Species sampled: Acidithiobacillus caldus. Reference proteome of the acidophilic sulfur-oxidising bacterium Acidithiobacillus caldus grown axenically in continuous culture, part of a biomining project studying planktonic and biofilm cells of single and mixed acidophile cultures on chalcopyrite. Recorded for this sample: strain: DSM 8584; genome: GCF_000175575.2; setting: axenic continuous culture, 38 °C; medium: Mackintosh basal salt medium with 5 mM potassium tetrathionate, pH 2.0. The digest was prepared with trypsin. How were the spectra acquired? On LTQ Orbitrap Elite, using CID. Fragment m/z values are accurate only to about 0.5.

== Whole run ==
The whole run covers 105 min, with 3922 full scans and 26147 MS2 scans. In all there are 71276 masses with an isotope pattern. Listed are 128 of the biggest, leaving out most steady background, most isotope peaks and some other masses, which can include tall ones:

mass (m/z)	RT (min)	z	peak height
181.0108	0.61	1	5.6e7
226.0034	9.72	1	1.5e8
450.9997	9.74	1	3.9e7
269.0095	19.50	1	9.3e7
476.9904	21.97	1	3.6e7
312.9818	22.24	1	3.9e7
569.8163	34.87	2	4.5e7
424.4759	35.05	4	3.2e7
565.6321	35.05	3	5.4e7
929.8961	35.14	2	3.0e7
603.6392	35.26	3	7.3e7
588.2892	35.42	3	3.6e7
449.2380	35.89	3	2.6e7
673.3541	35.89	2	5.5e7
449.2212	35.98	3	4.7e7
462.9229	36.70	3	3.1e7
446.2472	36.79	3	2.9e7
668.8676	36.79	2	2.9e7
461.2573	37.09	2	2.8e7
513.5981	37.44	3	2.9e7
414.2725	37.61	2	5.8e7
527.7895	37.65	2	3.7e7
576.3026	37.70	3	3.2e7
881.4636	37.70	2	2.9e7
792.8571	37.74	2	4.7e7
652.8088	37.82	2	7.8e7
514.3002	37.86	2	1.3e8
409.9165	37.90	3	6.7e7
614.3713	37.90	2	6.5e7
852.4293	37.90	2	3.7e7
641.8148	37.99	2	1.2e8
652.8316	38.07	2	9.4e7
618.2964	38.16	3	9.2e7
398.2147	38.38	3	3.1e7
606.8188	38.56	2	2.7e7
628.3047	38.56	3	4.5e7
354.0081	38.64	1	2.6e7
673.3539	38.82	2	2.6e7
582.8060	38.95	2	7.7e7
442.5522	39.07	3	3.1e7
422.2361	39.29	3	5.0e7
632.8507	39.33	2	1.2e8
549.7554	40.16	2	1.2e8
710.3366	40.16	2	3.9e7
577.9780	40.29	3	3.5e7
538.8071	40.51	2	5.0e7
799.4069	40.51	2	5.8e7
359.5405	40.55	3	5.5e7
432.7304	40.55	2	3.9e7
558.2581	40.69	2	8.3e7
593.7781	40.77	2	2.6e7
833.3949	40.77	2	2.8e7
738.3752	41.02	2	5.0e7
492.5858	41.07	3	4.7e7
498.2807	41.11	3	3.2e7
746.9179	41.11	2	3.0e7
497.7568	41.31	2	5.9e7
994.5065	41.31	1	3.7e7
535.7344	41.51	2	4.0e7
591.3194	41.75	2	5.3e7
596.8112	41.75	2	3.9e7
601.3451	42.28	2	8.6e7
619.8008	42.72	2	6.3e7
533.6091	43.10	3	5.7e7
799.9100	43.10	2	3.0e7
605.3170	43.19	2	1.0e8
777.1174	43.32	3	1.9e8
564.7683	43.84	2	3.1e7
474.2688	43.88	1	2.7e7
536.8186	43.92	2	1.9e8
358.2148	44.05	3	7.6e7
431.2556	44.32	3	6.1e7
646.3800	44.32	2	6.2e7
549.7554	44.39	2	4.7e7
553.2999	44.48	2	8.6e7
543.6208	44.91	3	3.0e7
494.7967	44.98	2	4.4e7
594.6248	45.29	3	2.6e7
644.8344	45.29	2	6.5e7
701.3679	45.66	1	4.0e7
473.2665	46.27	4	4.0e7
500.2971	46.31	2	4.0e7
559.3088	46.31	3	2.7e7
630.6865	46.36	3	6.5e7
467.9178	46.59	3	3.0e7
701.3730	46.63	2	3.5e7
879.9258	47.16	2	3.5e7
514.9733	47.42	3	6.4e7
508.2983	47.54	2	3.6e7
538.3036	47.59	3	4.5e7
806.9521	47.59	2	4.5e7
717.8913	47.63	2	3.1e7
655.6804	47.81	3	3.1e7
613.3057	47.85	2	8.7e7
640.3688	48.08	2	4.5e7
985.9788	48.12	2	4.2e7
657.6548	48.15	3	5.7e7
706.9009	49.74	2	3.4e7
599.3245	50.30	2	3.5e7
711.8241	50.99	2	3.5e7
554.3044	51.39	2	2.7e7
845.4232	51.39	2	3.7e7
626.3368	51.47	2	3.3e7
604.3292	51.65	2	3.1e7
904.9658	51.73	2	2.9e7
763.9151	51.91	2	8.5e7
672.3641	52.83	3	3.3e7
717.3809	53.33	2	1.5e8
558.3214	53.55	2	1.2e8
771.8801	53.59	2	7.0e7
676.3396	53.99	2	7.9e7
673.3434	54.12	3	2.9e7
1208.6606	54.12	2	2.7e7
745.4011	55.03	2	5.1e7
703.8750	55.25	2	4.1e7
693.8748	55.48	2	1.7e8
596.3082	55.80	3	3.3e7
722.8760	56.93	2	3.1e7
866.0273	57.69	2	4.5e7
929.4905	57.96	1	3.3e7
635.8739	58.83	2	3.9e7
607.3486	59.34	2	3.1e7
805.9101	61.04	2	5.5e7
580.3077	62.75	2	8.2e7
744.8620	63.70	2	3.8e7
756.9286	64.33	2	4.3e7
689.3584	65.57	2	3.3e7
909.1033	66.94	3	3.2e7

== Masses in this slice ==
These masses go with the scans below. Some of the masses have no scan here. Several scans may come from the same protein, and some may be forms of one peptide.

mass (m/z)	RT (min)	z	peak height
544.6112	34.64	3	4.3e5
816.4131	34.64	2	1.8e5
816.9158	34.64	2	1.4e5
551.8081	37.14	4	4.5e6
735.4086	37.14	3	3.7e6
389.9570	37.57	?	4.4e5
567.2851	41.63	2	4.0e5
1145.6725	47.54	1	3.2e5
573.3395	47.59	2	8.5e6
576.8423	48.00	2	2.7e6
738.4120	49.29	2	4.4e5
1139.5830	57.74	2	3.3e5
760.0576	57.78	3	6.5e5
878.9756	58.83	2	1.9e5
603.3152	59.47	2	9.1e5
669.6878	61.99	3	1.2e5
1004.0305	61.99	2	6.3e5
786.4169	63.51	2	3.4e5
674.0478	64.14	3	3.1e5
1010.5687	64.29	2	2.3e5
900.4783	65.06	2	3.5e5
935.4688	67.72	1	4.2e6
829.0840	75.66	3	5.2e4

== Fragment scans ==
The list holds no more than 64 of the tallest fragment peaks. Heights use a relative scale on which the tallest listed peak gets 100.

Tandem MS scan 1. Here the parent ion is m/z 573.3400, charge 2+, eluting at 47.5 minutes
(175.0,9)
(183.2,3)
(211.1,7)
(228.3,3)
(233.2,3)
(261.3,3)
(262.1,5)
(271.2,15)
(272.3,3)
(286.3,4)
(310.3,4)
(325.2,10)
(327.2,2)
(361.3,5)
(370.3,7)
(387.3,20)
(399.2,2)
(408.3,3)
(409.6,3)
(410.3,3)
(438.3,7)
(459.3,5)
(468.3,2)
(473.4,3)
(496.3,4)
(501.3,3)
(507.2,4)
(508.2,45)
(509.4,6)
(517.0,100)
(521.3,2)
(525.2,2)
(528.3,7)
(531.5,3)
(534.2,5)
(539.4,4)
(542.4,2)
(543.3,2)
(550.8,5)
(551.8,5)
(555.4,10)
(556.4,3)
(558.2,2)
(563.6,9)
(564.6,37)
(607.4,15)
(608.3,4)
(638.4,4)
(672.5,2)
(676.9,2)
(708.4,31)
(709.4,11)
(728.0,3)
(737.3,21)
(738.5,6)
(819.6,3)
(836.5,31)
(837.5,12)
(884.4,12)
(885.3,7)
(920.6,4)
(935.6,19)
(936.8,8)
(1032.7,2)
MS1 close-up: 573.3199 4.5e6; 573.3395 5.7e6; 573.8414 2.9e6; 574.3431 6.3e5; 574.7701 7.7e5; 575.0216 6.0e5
Assignment: LPVQTVFVSR
Posterior probability: 99%
From: Large ribosomal subunit protein uL16 (rplP, A0A1E7YQN8)
Peak identities:
175.0,y1 +R
262.1,y2 +S
361.3,y3 +V
508.2,y4 +F
607.4,y5 +V
708.4,y6 +T
836.5,y7 +Q
935.6,y8 +V
468.3,y8²⁺
517.0,y9²⁺ +P
211.1,b2 +LP
310.3,b3 +V
438.3,b4 +Q
539.4,b5 +T
638.4,b6 +V
884.4,b8 +FV
521.3,b5-H2O
183.2,a2
564.6,precursor-H2O²⁺
509.4,y4 isotope
608.3,y5 isotope
709.4,y6 isotope
837.5,y7 isotope
885.3,b8 isotope

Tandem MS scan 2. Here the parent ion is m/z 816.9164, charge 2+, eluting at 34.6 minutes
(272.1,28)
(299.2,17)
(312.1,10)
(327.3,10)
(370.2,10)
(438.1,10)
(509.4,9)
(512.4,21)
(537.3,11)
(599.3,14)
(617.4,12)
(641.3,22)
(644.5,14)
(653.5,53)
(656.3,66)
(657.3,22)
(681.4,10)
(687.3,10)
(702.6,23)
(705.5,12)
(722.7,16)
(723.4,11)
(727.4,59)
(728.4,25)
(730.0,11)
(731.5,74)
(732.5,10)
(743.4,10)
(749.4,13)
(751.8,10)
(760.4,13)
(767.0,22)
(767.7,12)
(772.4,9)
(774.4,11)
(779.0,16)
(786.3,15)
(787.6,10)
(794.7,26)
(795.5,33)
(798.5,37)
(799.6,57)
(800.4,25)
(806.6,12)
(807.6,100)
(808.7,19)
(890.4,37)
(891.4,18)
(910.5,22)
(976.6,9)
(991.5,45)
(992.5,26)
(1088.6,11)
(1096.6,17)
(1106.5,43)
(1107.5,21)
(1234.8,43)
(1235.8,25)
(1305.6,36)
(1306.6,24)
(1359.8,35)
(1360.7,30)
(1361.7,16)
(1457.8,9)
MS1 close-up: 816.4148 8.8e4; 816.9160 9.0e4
Assignment: VAGVAQDTYAGSSLHR at M+1
Posterior probability: 99%
From: Outer membrane protein beta-barrel domain-containing protein (BAE27_02330, A0A1E7YQJ9)
Peak identities:
312.1,y2 +HR
512.4,y4 +SL
599.3,y5 +S
656.3,y6 +G
727.4,y7 +A
890.4,y8 +Y
991.5,y9 +T
1106.5,y10 +D
1234.8,y11 +Q
1305.6,y12 +A
653.5,y12²⁺
731.5,y14²⁺ +GV
767.0,y15²⁺ +A
327.3,b4
641.3,b7 +AQD
976.6,b10 +TYA
1457.8,b15
509.4,b6-NH3
299.2,a4
370.2,a5
807.6,precursor-H2O²⁺
657.3,y6 isotope
728.4,y7 isotope
891.4,y8 isotope
992.5,y9 isotope
1107.5,y10 isotope
1235.8,y11 isotope
1306.6,y12 isotope

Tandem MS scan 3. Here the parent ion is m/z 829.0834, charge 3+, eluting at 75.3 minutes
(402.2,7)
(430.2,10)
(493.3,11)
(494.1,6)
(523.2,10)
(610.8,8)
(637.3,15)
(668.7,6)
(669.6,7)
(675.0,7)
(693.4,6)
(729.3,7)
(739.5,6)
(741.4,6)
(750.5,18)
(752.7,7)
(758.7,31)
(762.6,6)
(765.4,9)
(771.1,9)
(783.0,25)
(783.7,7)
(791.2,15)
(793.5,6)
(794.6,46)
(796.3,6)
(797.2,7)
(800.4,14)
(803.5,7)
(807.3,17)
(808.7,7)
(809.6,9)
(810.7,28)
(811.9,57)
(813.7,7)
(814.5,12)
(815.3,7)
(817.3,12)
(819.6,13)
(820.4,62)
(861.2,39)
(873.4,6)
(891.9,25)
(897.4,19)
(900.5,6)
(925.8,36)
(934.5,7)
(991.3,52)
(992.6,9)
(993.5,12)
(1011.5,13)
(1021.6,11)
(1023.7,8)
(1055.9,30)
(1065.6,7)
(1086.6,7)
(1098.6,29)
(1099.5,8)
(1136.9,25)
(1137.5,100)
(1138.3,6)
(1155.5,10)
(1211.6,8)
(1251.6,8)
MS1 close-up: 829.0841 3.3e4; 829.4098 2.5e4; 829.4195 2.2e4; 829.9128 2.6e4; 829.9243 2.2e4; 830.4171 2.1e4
Assignment: VLYEMEGVSEEVAREAFSLGAAK
Posterior probability: 99%
From: Large ribosomal subunit protein uL16 (rplP, A0A1E7YQN8)
Peak identities:
693.4,y7
739.5,y14²⁺
493.3,y14³⁺
783.0,y15²⁺ +S
861.2,y17²⁺ +GV
925.8,y18²⁺ +E
991.3,y19²⁺ +M
1055.9,y20²⁺ +E
1136.9,y21²⁺ +Y
758.7,y21³⁺
765.4,b6
1137.5,b10
897.4,b16²⁺

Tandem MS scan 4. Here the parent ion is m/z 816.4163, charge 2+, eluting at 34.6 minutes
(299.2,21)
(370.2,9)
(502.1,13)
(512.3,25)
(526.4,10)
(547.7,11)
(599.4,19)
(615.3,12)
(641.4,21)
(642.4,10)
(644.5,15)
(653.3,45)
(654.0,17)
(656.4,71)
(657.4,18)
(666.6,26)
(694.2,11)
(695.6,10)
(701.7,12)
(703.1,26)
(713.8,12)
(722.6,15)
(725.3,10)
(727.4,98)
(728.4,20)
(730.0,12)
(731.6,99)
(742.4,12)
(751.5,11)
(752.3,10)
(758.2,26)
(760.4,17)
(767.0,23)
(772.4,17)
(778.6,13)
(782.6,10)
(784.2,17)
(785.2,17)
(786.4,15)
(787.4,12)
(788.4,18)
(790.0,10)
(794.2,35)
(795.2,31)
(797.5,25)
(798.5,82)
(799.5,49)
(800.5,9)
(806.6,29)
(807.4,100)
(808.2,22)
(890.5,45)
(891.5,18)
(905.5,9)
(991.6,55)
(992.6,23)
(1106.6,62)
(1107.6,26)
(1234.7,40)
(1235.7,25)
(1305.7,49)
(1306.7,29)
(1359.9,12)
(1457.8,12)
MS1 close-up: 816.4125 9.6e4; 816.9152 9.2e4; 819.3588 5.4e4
Assignment: VAGVAQDTYAGSSLHR
Posterior probability: 99%
From: Outer membrane protein beta-barrel domain-containing protein (BAE27_02330, A0A1E7YQJ9)
Peak identities:
512.3,y4
599.4,y5 +S
656.4,y6 +G
727.4,y7 +A
890.5,y8 +Y
991.6,y9 +T
1106.6,y10 +D
1234.7,y11 +Q
1305.7,y12 +A
653.3,y12²⁺
703.1,y13²⁺ +V
731.6,y14²⁺ +G
767.0,y15²⁺ +A
526.4,b6
641.4,b7 +D
742.4,b8 +T
905.5,b9 +Y
1457.8,b15
725.3,b8-NH3
807.4,precursor-H2O²⁺
642.4,b7 isotope
657.4,y6 isotope
728.4,y7 isotope
891.5,y8 isotope
992.6,y9 isotope
1107.6,y10 isotope
1235.7,y11 isotope
1306.7,y12 isotope

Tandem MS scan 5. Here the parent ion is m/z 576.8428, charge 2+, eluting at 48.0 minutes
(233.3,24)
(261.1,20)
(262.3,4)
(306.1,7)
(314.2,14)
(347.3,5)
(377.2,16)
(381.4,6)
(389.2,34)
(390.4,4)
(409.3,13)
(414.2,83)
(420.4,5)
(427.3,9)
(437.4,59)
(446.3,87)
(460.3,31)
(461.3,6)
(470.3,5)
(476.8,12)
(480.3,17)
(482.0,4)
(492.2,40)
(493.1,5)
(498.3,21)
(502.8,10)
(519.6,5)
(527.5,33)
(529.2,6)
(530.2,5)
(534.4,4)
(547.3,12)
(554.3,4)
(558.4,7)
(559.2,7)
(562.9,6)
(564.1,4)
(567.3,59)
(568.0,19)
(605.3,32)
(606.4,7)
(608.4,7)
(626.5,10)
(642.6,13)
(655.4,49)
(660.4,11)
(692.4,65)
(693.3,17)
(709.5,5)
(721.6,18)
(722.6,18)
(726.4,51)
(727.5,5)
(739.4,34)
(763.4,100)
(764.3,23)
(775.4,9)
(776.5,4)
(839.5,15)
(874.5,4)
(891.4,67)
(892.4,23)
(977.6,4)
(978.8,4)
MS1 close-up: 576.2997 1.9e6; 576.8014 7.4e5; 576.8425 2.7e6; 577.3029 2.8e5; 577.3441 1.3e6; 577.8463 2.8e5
Assignment: EALLAQIPAAR
Posterior probability: 99%
From: 3-oxoacyl-[acyl-carrier-protein] reductase (fabG, A0A1E7YRM3)
Peak identities:
414.2,y4
527.5,y5 +I
655.4,y6 +Q
726.4,y7 +A
839.5,y8 +L
420.4,y8²⁺
476.8,y9²⁺ +L
314.2,b3 +EAL
427.3,b4 +L
498.3,b5 +A
739.4,b7 +QI
409.3,b4-H2O
480.3,b5-H2O
608.4,b6-H2O
470.3,a5
568.0,precursor-H2O²⁺
727.5,y7 isotope

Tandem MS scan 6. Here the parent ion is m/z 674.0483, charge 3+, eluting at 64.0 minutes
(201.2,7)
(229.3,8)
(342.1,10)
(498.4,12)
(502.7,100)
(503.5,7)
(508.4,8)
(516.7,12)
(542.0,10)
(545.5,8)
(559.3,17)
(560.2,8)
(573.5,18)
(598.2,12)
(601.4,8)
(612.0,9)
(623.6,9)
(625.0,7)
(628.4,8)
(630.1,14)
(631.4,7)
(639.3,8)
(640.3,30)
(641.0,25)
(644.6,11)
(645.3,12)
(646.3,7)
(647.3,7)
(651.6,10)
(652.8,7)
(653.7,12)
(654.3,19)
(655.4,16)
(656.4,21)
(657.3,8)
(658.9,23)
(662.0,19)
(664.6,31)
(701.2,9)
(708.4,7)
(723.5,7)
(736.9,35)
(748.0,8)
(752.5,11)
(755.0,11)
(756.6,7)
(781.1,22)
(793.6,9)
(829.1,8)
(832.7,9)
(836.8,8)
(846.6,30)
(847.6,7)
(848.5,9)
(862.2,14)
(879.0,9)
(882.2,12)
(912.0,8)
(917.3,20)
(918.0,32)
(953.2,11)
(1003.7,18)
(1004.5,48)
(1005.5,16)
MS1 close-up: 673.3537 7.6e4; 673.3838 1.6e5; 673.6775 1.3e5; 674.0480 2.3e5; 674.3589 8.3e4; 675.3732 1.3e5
Assignment: EAFSLGAAKLPVQTVFVSR
Posterior probability: 90%
From: Large ribosomal subunit protein uL16 (rplP, A0A1E7YQN8)
Peak identities:
508.4,y4
516.7,y9²⁺
573.5,y10²⁺ +L
736.9,y14²⁺
793.6,y15²⁺ +L
201.2,b2 +EA
628.4,y11-H2O²⁺
748.0,b15-H2O²⁺

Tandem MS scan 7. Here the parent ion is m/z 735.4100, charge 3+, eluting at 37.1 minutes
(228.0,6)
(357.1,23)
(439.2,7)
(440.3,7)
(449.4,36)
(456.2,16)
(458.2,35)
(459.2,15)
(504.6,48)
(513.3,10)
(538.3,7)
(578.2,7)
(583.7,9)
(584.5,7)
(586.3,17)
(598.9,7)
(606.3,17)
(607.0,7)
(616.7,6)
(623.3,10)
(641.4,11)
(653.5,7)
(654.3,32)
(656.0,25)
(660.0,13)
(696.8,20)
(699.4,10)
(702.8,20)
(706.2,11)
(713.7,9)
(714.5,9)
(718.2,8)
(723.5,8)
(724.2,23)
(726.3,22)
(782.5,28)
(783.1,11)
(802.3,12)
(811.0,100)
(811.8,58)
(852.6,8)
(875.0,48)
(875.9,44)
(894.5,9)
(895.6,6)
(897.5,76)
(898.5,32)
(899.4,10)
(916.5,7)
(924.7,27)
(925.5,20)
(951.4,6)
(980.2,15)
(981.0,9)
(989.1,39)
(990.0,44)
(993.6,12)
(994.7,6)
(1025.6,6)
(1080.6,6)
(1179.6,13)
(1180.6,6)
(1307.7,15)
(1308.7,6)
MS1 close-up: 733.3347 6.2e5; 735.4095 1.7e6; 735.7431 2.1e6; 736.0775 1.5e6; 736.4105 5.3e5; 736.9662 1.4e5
Assignment: VQEVKGPGVVGEQPTLKPGER
Posterior probability: 99%
From: Protein ApaG (BAE30_11460, A0A1E7YTK8)
Peak identities:
458.2,y4
586.3,y5 +K
699.4,y6 +L
897.5,y8 +PT
449.4,y8²⁺
1025.6,y9 +Q
513.3,y9²⁺
606.3,y11²⁺ +GE
656.0,y12²⁺ +V
782.5,y15²⁺ +PGV
811.0,y16²⁺ +G
875.0,y17²⁺ +K
583.7,y17³⁺
924.7,y18²⁺ +V
616.7,y18³⁺
989.1,y19²⁺ +E
660.0,y19³⁺
228.0,b2 +VQ
357.1,b3 +E
456.2,b4 +V
584.5,b5 +K
641.4,b6 +G
894.5,b9 +PGV
993.6,b10 +V
1179.6,b12 +GE
1307.7,b13 +Q
654.3,b13²⁺
440.3,y4-H2O
980.2,y19-H2O²⁺
439.2,b4-NH3
623.3,b6-H2O
702.8,b14²⁺ or y20³⁺
459.2,y4 isotope
895.6,b9 isotope
898.5,y8 isotope
994.7,b10 isotope
1180.6,b12 isotope
1308.7,b13 isotope

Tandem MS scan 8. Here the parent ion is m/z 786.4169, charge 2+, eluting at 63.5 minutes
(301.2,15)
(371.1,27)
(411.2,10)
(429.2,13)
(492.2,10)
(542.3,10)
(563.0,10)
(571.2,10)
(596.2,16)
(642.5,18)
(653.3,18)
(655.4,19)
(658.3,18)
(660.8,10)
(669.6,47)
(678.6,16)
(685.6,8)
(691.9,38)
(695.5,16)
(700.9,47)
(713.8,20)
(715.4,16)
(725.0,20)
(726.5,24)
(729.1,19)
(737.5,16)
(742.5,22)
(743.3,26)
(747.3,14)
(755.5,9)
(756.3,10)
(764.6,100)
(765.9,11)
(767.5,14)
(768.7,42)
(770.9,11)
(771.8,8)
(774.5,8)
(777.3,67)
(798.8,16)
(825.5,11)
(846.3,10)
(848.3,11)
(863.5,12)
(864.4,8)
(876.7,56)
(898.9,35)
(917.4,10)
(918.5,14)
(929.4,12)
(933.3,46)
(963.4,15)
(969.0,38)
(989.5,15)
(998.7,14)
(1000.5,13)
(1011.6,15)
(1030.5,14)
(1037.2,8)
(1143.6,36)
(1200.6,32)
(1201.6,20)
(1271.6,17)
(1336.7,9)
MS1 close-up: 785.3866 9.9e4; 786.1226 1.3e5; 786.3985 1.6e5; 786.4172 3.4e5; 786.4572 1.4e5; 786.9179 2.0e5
Assignment: GNPEYWVALIQPGK
Posterior probability: 99%
From: Large ribosomal subunit protein uL16 (rplP, A0A1E7YQN8)
Peak identities:
301.2,y3 +PGK
429.2,y4 +Q
542.3,y5 +I
655.4,y6 +L
726.5,y7 +A
825.5,y8 +V
1011.6,y9 +W
700.9,y12²⁺ +PEY
747.3,b6
846.3,b7 +V
917.4,b8 +A
1030.5,b9 +L
1143.6,b10 +I
1271.6,b11 +Q
411.2,y4-H2O
777.3,precursor-H2O²⁺

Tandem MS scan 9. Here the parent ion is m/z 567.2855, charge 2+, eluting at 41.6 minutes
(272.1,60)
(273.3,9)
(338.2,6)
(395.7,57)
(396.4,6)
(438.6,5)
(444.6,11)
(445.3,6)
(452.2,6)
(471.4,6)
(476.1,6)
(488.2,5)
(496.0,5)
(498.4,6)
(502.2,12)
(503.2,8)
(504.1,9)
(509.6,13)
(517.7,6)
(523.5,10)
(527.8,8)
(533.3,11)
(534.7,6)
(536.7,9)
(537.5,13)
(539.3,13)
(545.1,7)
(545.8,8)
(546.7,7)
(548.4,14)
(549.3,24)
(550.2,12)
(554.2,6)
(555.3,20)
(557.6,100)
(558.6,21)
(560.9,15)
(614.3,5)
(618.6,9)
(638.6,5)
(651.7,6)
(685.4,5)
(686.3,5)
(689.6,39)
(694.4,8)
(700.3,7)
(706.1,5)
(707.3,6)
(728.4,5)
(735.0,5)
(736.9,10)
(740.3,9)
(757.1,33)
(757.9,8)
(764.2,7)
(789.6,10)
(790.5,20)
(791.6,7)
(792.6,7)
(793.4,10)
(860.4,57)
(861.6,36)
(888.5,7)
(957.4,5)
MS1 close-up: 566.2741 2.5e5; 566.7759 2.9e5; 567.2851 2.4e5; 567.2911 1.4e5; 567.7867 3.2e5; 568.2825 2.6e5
Assignment: no reliable match

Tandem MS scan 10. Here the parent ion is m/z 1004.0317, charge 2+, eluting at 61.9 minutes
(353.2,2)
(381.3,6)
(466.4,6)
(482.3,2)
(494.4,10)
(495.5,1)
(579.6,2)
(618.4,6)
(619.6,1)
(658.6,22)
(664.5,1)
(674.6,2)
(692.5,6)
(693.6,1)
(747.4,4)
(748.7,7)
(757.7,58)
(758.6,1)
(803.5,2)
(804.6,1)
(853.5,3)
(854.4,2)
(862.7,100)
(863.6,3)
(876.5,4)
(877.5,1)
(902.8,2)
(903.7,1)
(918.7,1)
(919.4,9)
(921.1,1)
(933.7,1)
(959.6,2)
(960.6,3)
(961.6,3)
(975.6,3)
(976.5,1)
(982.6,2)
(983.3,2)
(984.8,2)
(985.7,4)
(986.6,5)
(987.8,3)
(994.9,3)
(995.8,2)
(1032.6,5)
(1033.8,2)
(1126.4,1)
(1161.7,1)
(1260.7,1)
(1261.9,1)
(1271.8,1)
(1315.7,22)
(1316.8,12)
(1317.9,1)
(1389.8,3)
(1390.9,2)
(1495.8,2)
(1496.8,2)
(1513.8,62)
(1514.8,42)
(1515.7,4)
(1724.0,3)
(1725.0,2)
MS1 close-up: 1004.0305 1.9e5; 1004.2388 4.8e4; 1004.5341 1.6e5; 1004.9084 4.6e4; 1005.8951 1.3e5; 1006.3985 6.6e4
Assignment: LGIPIPTPGEGVEEPMTAAK
Posterior probability: 99%
From: Uncharacterized protein (BAE27_09290, A0A1E7YM25)
Peak identities:
618.4,y6
747.4,y7 +E
876.5,y8 +E
1315.7,y13
658.6,y13²⁺
1513.8,y15 +PT
757.7,y15²⁺
1724.0,y17 +PI
862.7,y17²⁺
919.4,y18²⁺ +I
381.3,b4
494.4,b5 +I
692.5,b7 +PT
1260.7,b13
1389.8,b14 +E
1495.8,y15-H2O
853.5,y17-H2O²⁺
674.6,b7-H2O
353.2,a4
466.4,a5
495.5,b5 isotope
619.6,y6 isotope
693.6,b7 isotope
877.5,y8 isotope
1261.9,b13 isotope
1316.8,y13 isotope
1390.9,b14 isotope
1514.8,y15 isotope
1725.0,y17 isotope

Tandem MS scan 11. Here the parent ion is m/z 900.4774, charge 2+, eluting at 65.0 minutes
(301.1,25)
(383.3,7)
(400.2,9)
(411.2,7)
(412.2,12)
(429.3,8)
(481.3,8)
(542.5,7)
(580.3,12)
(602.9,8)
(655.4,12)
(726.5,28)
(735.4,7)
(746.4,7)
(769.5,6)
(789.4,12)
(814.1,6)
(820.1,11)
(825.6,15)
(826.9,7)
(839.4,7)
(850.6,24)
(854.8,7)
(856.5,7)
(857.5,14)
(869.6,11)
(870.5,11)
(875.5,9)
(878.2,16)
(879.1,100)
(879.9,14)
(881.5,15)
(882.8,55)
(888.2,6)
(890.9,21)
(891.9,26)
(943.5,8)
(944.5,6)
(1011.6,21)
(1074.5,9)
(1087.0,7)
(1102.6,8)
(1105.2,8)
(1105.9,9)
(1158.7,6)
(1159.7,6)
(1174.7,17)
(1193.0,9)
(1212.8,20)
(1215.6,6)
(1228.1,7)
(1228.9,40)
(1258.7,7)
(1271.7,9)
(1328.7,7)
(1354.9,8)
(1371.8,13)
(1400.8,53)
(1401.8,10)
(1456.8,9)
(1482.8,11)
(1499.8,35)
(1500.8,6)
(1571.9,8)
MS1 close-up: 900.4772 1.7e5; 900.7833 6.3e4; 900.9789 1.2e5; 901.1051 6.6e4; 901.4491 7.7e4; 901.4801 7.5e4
Relative to scan 8, the neutral mass is about 228.12 Da heavier. The peaks in common include scan 8's y3, y4, y5, y6, y7, y8 and y9. Shifted by that mass: scan 8's b7 to 1074.5 (b9 here), b9 to 1258.7 (b11 here), b10 to 1371.8 (b12 here), b11 to 1499.8 (b13 here).
Assignment: (+43.01)-GKGNPEYWVALIQPGK
Posterior probability: 85%
Next best: another sequence or form, probability 15%
From: Large ribosomal subunit protein uL16 (rplP, A0A1E7YQN8)
Peak identities:
301.1,y3 +PGK
429.3,y4 +Q
542.5,y5 +I
655.4,y6 +L
726.5,y7 +A
825.6,y8 +V
1011.6,y9 +W
1174.7,y10 +Y
1400.8,y12 +PE
1571.9,y14 +GN
850.6,y15²⁺ +K
400.2,b4
789.4,b7 +PEY
1074.5,b9 +WV
1258.7,b11 +AL
1371.8,b12 +I
1499.8,b13 +Q
411.2,y4-H2O
412.2,y4-NH3
383.3,b4-NH3
1482.8,b13-NH3
1401.8,y12 isotope
1500.8,b13 isotope

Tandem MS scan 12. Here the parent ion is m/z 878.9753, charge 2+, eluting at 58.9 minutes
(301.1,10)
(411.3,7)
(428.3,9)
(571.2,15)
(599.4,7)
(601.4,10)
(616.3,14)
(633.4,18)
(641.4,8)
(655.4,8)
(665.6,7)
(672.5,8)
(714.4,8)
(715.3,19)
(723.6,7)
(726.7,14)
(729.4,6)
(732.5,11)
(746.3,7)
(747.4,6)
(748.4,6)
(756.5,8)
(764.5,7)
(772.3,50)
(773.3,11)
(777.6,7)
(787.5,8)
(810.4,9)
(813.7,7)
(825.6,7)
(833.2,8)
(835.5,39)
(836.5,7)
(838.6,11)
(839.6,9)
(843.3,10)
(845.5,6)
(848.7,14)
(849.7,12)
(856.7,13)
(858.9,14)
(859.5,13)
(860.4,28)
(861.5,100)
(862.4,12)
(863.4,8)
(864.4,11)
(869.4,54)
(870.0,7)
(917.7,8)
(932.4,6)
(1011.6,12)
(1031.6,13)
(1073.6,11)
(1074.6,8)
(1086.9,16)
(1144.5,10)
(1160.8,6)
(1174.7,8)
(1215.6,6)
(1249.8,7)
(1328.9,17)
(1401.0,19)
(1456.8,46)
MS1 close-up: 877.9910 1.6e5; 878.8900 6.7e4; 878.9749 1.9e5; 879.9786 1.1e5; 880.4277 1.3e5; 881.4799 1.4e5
Against scan 11, the neutral mass is about 43.00 Da lighter. Recurring here: scan 11's y3, y6, y7, y8, y9, y10 and y12. Shifted by that mass: scan 11's b7 to 746.3, b9 to 1031.6, b11 to 1215.6, b12 to 1328.9, b13 to 1456.8.
Assignment: GKGNPEYWVALIQPGK
Posterior probability: 99%
From: Large ribosomal subunit protein uL16 (rplP, A0A1E7YQN8)
Peak identities:
301.1,y3 +PGK
655.4,y6 +LIQ
726.7,y7 +A
825.6,y8 +V
1011.6,y9 +W
1174.7,y10 +Y
1401.0,y12 +PE
746.3,b7
932.4,b8 +W
1031.6,b9 +V
1215.6,b11 +AL
1328.9,b12 +I
1456.8,b13 +Q
411.3,y4-H2O
729.4,b7-NH3
870.0,precursor-H2O²⁺

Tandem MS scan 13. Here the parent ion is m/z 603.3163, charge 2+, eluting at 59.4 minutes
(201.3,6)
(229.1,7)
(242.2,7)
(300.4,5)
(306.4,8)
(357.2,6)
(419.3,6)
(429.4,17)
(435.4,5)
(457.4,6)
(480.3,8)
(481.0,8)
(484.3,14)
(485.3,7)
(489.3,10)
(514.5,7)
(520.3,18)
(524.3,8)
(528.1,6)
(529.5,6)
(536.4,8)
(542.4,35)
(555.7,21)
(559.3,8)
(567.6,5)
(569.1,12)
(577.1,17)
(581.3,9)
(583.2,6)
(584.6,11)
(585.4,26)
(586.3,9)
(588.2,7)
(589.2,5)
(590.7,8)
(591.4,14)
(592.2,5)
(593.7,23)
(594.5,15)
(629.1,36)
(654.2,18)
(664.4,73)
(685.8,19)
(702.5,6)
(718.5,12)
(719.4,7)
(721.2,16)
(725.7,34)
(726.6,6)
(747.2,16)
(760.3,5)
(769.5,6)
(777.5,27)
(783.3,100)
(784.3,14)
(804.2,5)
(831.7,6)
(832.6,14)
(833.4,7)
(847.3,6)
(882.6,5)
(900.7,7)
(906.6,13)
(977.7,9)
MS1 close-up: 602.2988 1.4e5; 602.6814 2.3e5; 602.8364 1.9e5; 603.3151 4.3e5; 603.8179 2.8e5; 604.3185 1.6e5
Assignment: DLAELGSTLMR
Posterior probability: 99%
From: Uncharacterized protein (BAE30_10435, A0A1E7YU13)
Peak identities:
306.4,y2 +MR
419.3,y3 +L
520.3,y4 +T
664.4,y6 +GS
777.5,y7 +L
906.6,y8 +E
489.3,y9²⁺ +A
229.1,b2 +DL
429.4,b4 +AE
542.4,b5 +L
900.7,b9
524.3,b5-H2O
581.3,b6-H2O
769.5,b8-H2O
882.6,b9-H2O
201.3,a2

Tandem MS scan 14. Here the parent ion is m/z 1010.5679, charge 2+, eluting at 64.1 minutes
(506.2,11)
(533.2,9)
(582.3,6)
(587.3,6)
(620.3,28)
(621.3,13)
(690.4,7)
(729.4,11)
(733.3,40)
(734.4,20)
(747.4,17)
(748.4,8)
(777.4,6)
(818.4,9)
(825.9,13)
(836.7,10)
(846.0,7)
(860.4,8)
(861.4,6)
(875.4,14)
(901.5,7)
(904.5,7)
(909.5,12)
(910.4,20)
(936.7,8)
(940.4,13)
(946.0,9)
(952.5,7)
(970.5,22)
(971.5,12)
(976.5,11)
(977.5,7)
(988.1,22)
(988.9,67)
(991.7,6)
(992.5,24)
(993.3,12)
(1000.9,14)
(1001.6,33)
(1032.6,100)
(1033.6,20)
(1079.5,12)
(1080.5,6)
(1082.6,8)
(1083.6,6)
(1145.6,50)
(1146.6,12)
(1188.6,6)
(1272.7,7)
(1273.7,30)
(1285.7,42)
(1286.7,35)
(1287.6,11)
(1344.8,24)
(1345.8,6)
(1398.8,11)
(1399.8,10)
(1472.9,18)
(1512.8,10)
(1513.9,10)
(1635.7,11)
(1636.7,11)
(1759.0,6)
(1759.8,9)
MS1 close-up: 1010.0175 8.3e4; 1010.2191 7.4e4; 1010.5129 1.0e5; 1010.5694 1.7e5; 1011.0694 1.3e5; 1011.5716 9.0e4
Assignment: EAFSLGAAKLPVQTVFVSR
Posterior probability: 99%
From: Large ribosomal subunit protein uL16 (rplP, A0A1E7YQN8)
Peak identities:
1032.6,y9
1145.6,y10 +L
1273.7,y11 +K
1344.8,y12 +A
1472.9,y14 +GA
946.0,y18²⁺
747.4,b8
875.4,b9 +K
1512.8,b15
1759.0,b17 +FV
690.4,y6-H2O
818.4,y7-H2O
1398.8,y13-NH3
901.5,y17-H2O²⁺
587.3,b6-H2O
729.4,b8-H2O
970.5,b10-H2O
1001.6,precursor-H2O²⁺
748.4,b8 isotope
1033.6,y9 isotope
1146.6,y10 isotope
1345.8,y12 isotope
1399.8,y13-NH3 isotope
1513.9,b15 isotope

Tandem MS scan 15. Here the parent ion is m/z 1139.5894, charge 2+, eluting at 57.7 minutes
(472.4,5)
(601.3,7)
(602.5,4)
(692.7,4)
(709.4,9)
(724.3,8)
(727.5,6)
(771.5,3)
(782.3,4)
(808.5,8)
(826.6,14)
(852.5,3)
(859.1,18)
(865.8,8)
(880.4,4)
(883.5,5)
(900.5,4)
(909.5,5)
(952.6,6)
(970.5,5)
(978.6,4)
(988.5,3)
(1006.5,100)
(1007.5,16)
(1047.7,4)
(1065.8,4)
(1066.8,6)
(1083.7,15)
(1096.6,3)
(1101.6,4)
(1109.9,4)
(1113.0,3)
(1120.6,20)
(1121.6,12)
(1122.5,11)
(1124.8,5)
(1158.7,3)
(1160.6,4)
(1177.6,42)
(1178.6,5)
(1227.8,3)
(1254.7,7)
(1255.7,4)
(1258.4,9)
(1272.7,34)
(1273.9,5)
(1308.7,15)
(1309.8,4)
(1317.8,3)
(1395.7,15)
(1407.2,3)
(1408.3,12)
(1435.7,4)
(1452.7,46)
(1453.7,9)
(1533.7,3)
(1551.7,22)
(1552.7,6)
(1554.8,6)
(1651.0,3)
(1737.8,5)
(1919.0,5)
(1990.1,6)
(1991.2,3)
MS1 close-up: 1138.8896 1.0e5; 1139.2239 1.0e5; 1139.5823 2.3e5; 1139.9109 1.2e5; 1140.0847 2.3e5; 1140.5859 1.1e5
Assignment: IINVTSVVGSMGNPGQSNYAAAK
Posterior probability: 90%
From: 3-oxoacyl-[acyl-carrier-protein] reductase (fabG, A0A1E7YRM3)
Peak identities:
724.3,y7
852.5,y8 +Q
909.5,y9 +G
1006.5,y10 +P
1120.6,y11 +N
1177.6,y12 +G
1308.7,y13 +M
1395.7,y14 +S
1452.7,y15 +G
1551.7,y16 +V
727.5,b7
826.6,b8 +V
883.5,b9 +G
970.5,b10 +S
1101.6,b11 +M
1158.7,b12 +G
1272.7,b13 +N
1554.8,b16 +PGQ
1919.0,b19 +SNY
1990.1,b20 +A
988.5,y10-H2O
1160.6,y12-NH3
1435.7,y15-NH3
1533.7,y16-H2O
709.4,b7-H2O
808.5,b8-H2O
952.6,b10-H2O
1083.7,b11-H2O
1254.7,b13-H2O
1007.5,y10 isotope
1121.6,y11 isotope
1178.6,y12 isotope
1309.8,y13 isotope
1453.7,y15 isotope
1552.7,y16 isotope
1991.2,b20 isotope

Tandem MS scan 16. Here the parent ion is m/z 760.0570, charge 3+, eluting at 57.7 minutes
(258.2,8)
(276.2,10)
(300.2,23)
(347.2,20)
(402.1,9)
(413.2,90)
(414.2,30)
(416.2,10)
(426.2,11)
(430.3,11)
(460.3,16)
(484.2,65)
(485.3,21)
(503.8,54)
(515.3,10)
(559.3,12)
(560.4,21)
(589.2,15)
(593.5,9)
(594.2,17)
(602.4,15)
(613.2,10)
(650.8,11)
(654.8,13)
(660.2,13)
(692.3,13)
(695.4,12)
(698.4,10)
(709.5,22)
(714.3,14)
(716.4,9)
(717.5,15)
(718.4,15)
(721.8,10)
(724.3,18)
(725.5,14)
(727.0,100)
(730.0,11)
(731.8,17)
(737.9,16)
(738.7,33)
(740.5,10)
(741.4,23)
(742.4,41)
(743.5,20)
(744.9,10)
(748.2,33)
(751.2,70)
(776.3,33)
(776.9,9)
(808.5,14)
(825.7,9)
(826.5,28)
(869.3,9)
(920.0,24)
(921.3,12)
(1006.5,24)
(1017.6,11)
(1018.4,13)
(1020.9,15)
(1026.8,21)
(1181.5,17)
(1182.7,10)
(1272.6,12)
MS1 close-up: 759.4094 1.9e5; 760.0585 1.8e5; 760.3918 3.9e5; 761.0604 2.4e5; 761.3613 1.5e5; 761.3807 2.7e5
The same neutral mass as scan 15, at another charge and at about the same time. Recurring here: that scan's b8, b13, y7 and y10.
Assignment: IINVTSVVGSMGNPGQSNYAAAK
Posterior probability: 99%
From: 3-oxoacyl-[acyl-carrier-protein] reductase (fabG, A0A1E7YRM3)
Peak identities:
724.3,y7
1006.5,y10 +PGQ
503.8,y10²⁺
589.2,y12²⁺ +GN
654.8,y13²⁺ +M
698.4,y14²⁺ +S
727.0,y15²⁺ +G
776.3,y16²⁺ +V
825.7,y17²⁺ +V
920.0,y19²⁺ +TS
1026.8,y21²⁺ +NV
826.5,b8
1272.6,b13
808.5,b8-H2O
869.3,y18²⁺ or b18-H2O²⁺

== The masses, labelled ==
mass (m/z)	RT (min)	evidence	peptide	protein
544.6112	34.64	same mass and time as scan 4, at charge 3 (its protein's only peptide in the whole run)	VAGVAQDTYAGSSLHR	Outer membrane protein beta-barrel domain-containing protein (A0A1E7YQJ9) (rests on one peptide)
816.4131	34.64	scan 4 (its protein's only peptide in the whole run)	VAGVAQDTYAGSSLHR	Outer membrane protein beta-barrel domain-containing protein (A0A1E7YQJ9) (rests on one peptide)
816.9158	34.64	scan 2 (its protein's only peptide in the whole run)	VAGVAQDTYAGSSLHR at M+1	Outer membrane protein beta-barrel domain-containing protein (A0A1E7YQJ9) (rests on one peptide)
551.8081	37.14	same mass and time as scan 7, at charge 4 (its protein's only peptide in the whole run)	VQEVKGPGVVGEQPTLKPGER	Protein ApaG (A0A1E7YTK8) (rests on one peptide)
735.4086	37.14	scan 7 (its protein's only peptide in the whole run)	VQEVKGPGVVGEQPTLKPGER	Protein ApaG (A0A1E7YTK8) (rests on one peptide)
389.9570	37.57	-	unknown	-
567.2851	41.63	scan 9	unknown	-
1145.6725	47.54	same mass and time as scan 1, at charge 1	LPVQTVFVSR	rplP
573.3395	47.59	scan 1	LPVQTVFVSR	rplP
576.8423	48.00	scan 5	EALLAQIPAAR	fabG
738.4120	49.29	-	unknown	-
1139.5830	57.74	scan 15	IINVTSVVGSMGNPGQSNYAAAK	fabG
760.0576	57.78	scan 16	IINVTSVVGSMGNPGQSNYAAAK	fabG
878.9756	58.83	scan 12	GKGNPEYWVALIQPGK	rplP
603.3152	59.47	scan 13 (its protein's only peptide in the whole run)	DLAELGSTLMR	Uncharacterized protein (A0A1E7YU13) (rests on one peptide)
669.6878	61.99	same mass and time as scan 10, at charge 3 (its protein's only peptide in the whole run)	LGIPIPTPGEGVEEPMTAAK	Uncharacterized protein (A0A1E7YM25) (rests on one peptide)
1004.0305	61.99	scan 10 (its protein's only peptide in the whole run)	LGIPIPTPGEGVEEPMTAAK	Uncharacterized protein (A0A1E7YM25) (rests on one peptide)
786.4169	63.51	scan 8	GNPEYWVALIQPGK	rplP
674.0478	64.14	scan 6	EAFSLGAAKLPVQTVFVSR	rplP
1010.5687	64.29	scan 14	EAFSLGAAKLPVQTVFVSR	rplP
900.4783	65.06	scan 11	(+43.01)-GKGNPEYWVALIQPGK	rplP
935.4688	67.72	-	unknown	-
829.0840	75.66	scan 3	VLYEMEGVSEEVAREAFSLGAAK	rplP

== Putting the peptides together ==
- Scans 1, 3, 6, 8, 11, 12 and 14: 5 peptides of Large ribosomal subunit protein uL16 (rplP, A0A1E7YQN8). These scans cover residues 86-134 of its 138 residues.
- Scans 5, 15 and 16: 2 peptides of 3-oxoacyl-[acyl-carrier-protein] reductase (fabG, A0A1E7YRM3). These scans cover residues 134-156 and 199-209 of its 245 residues.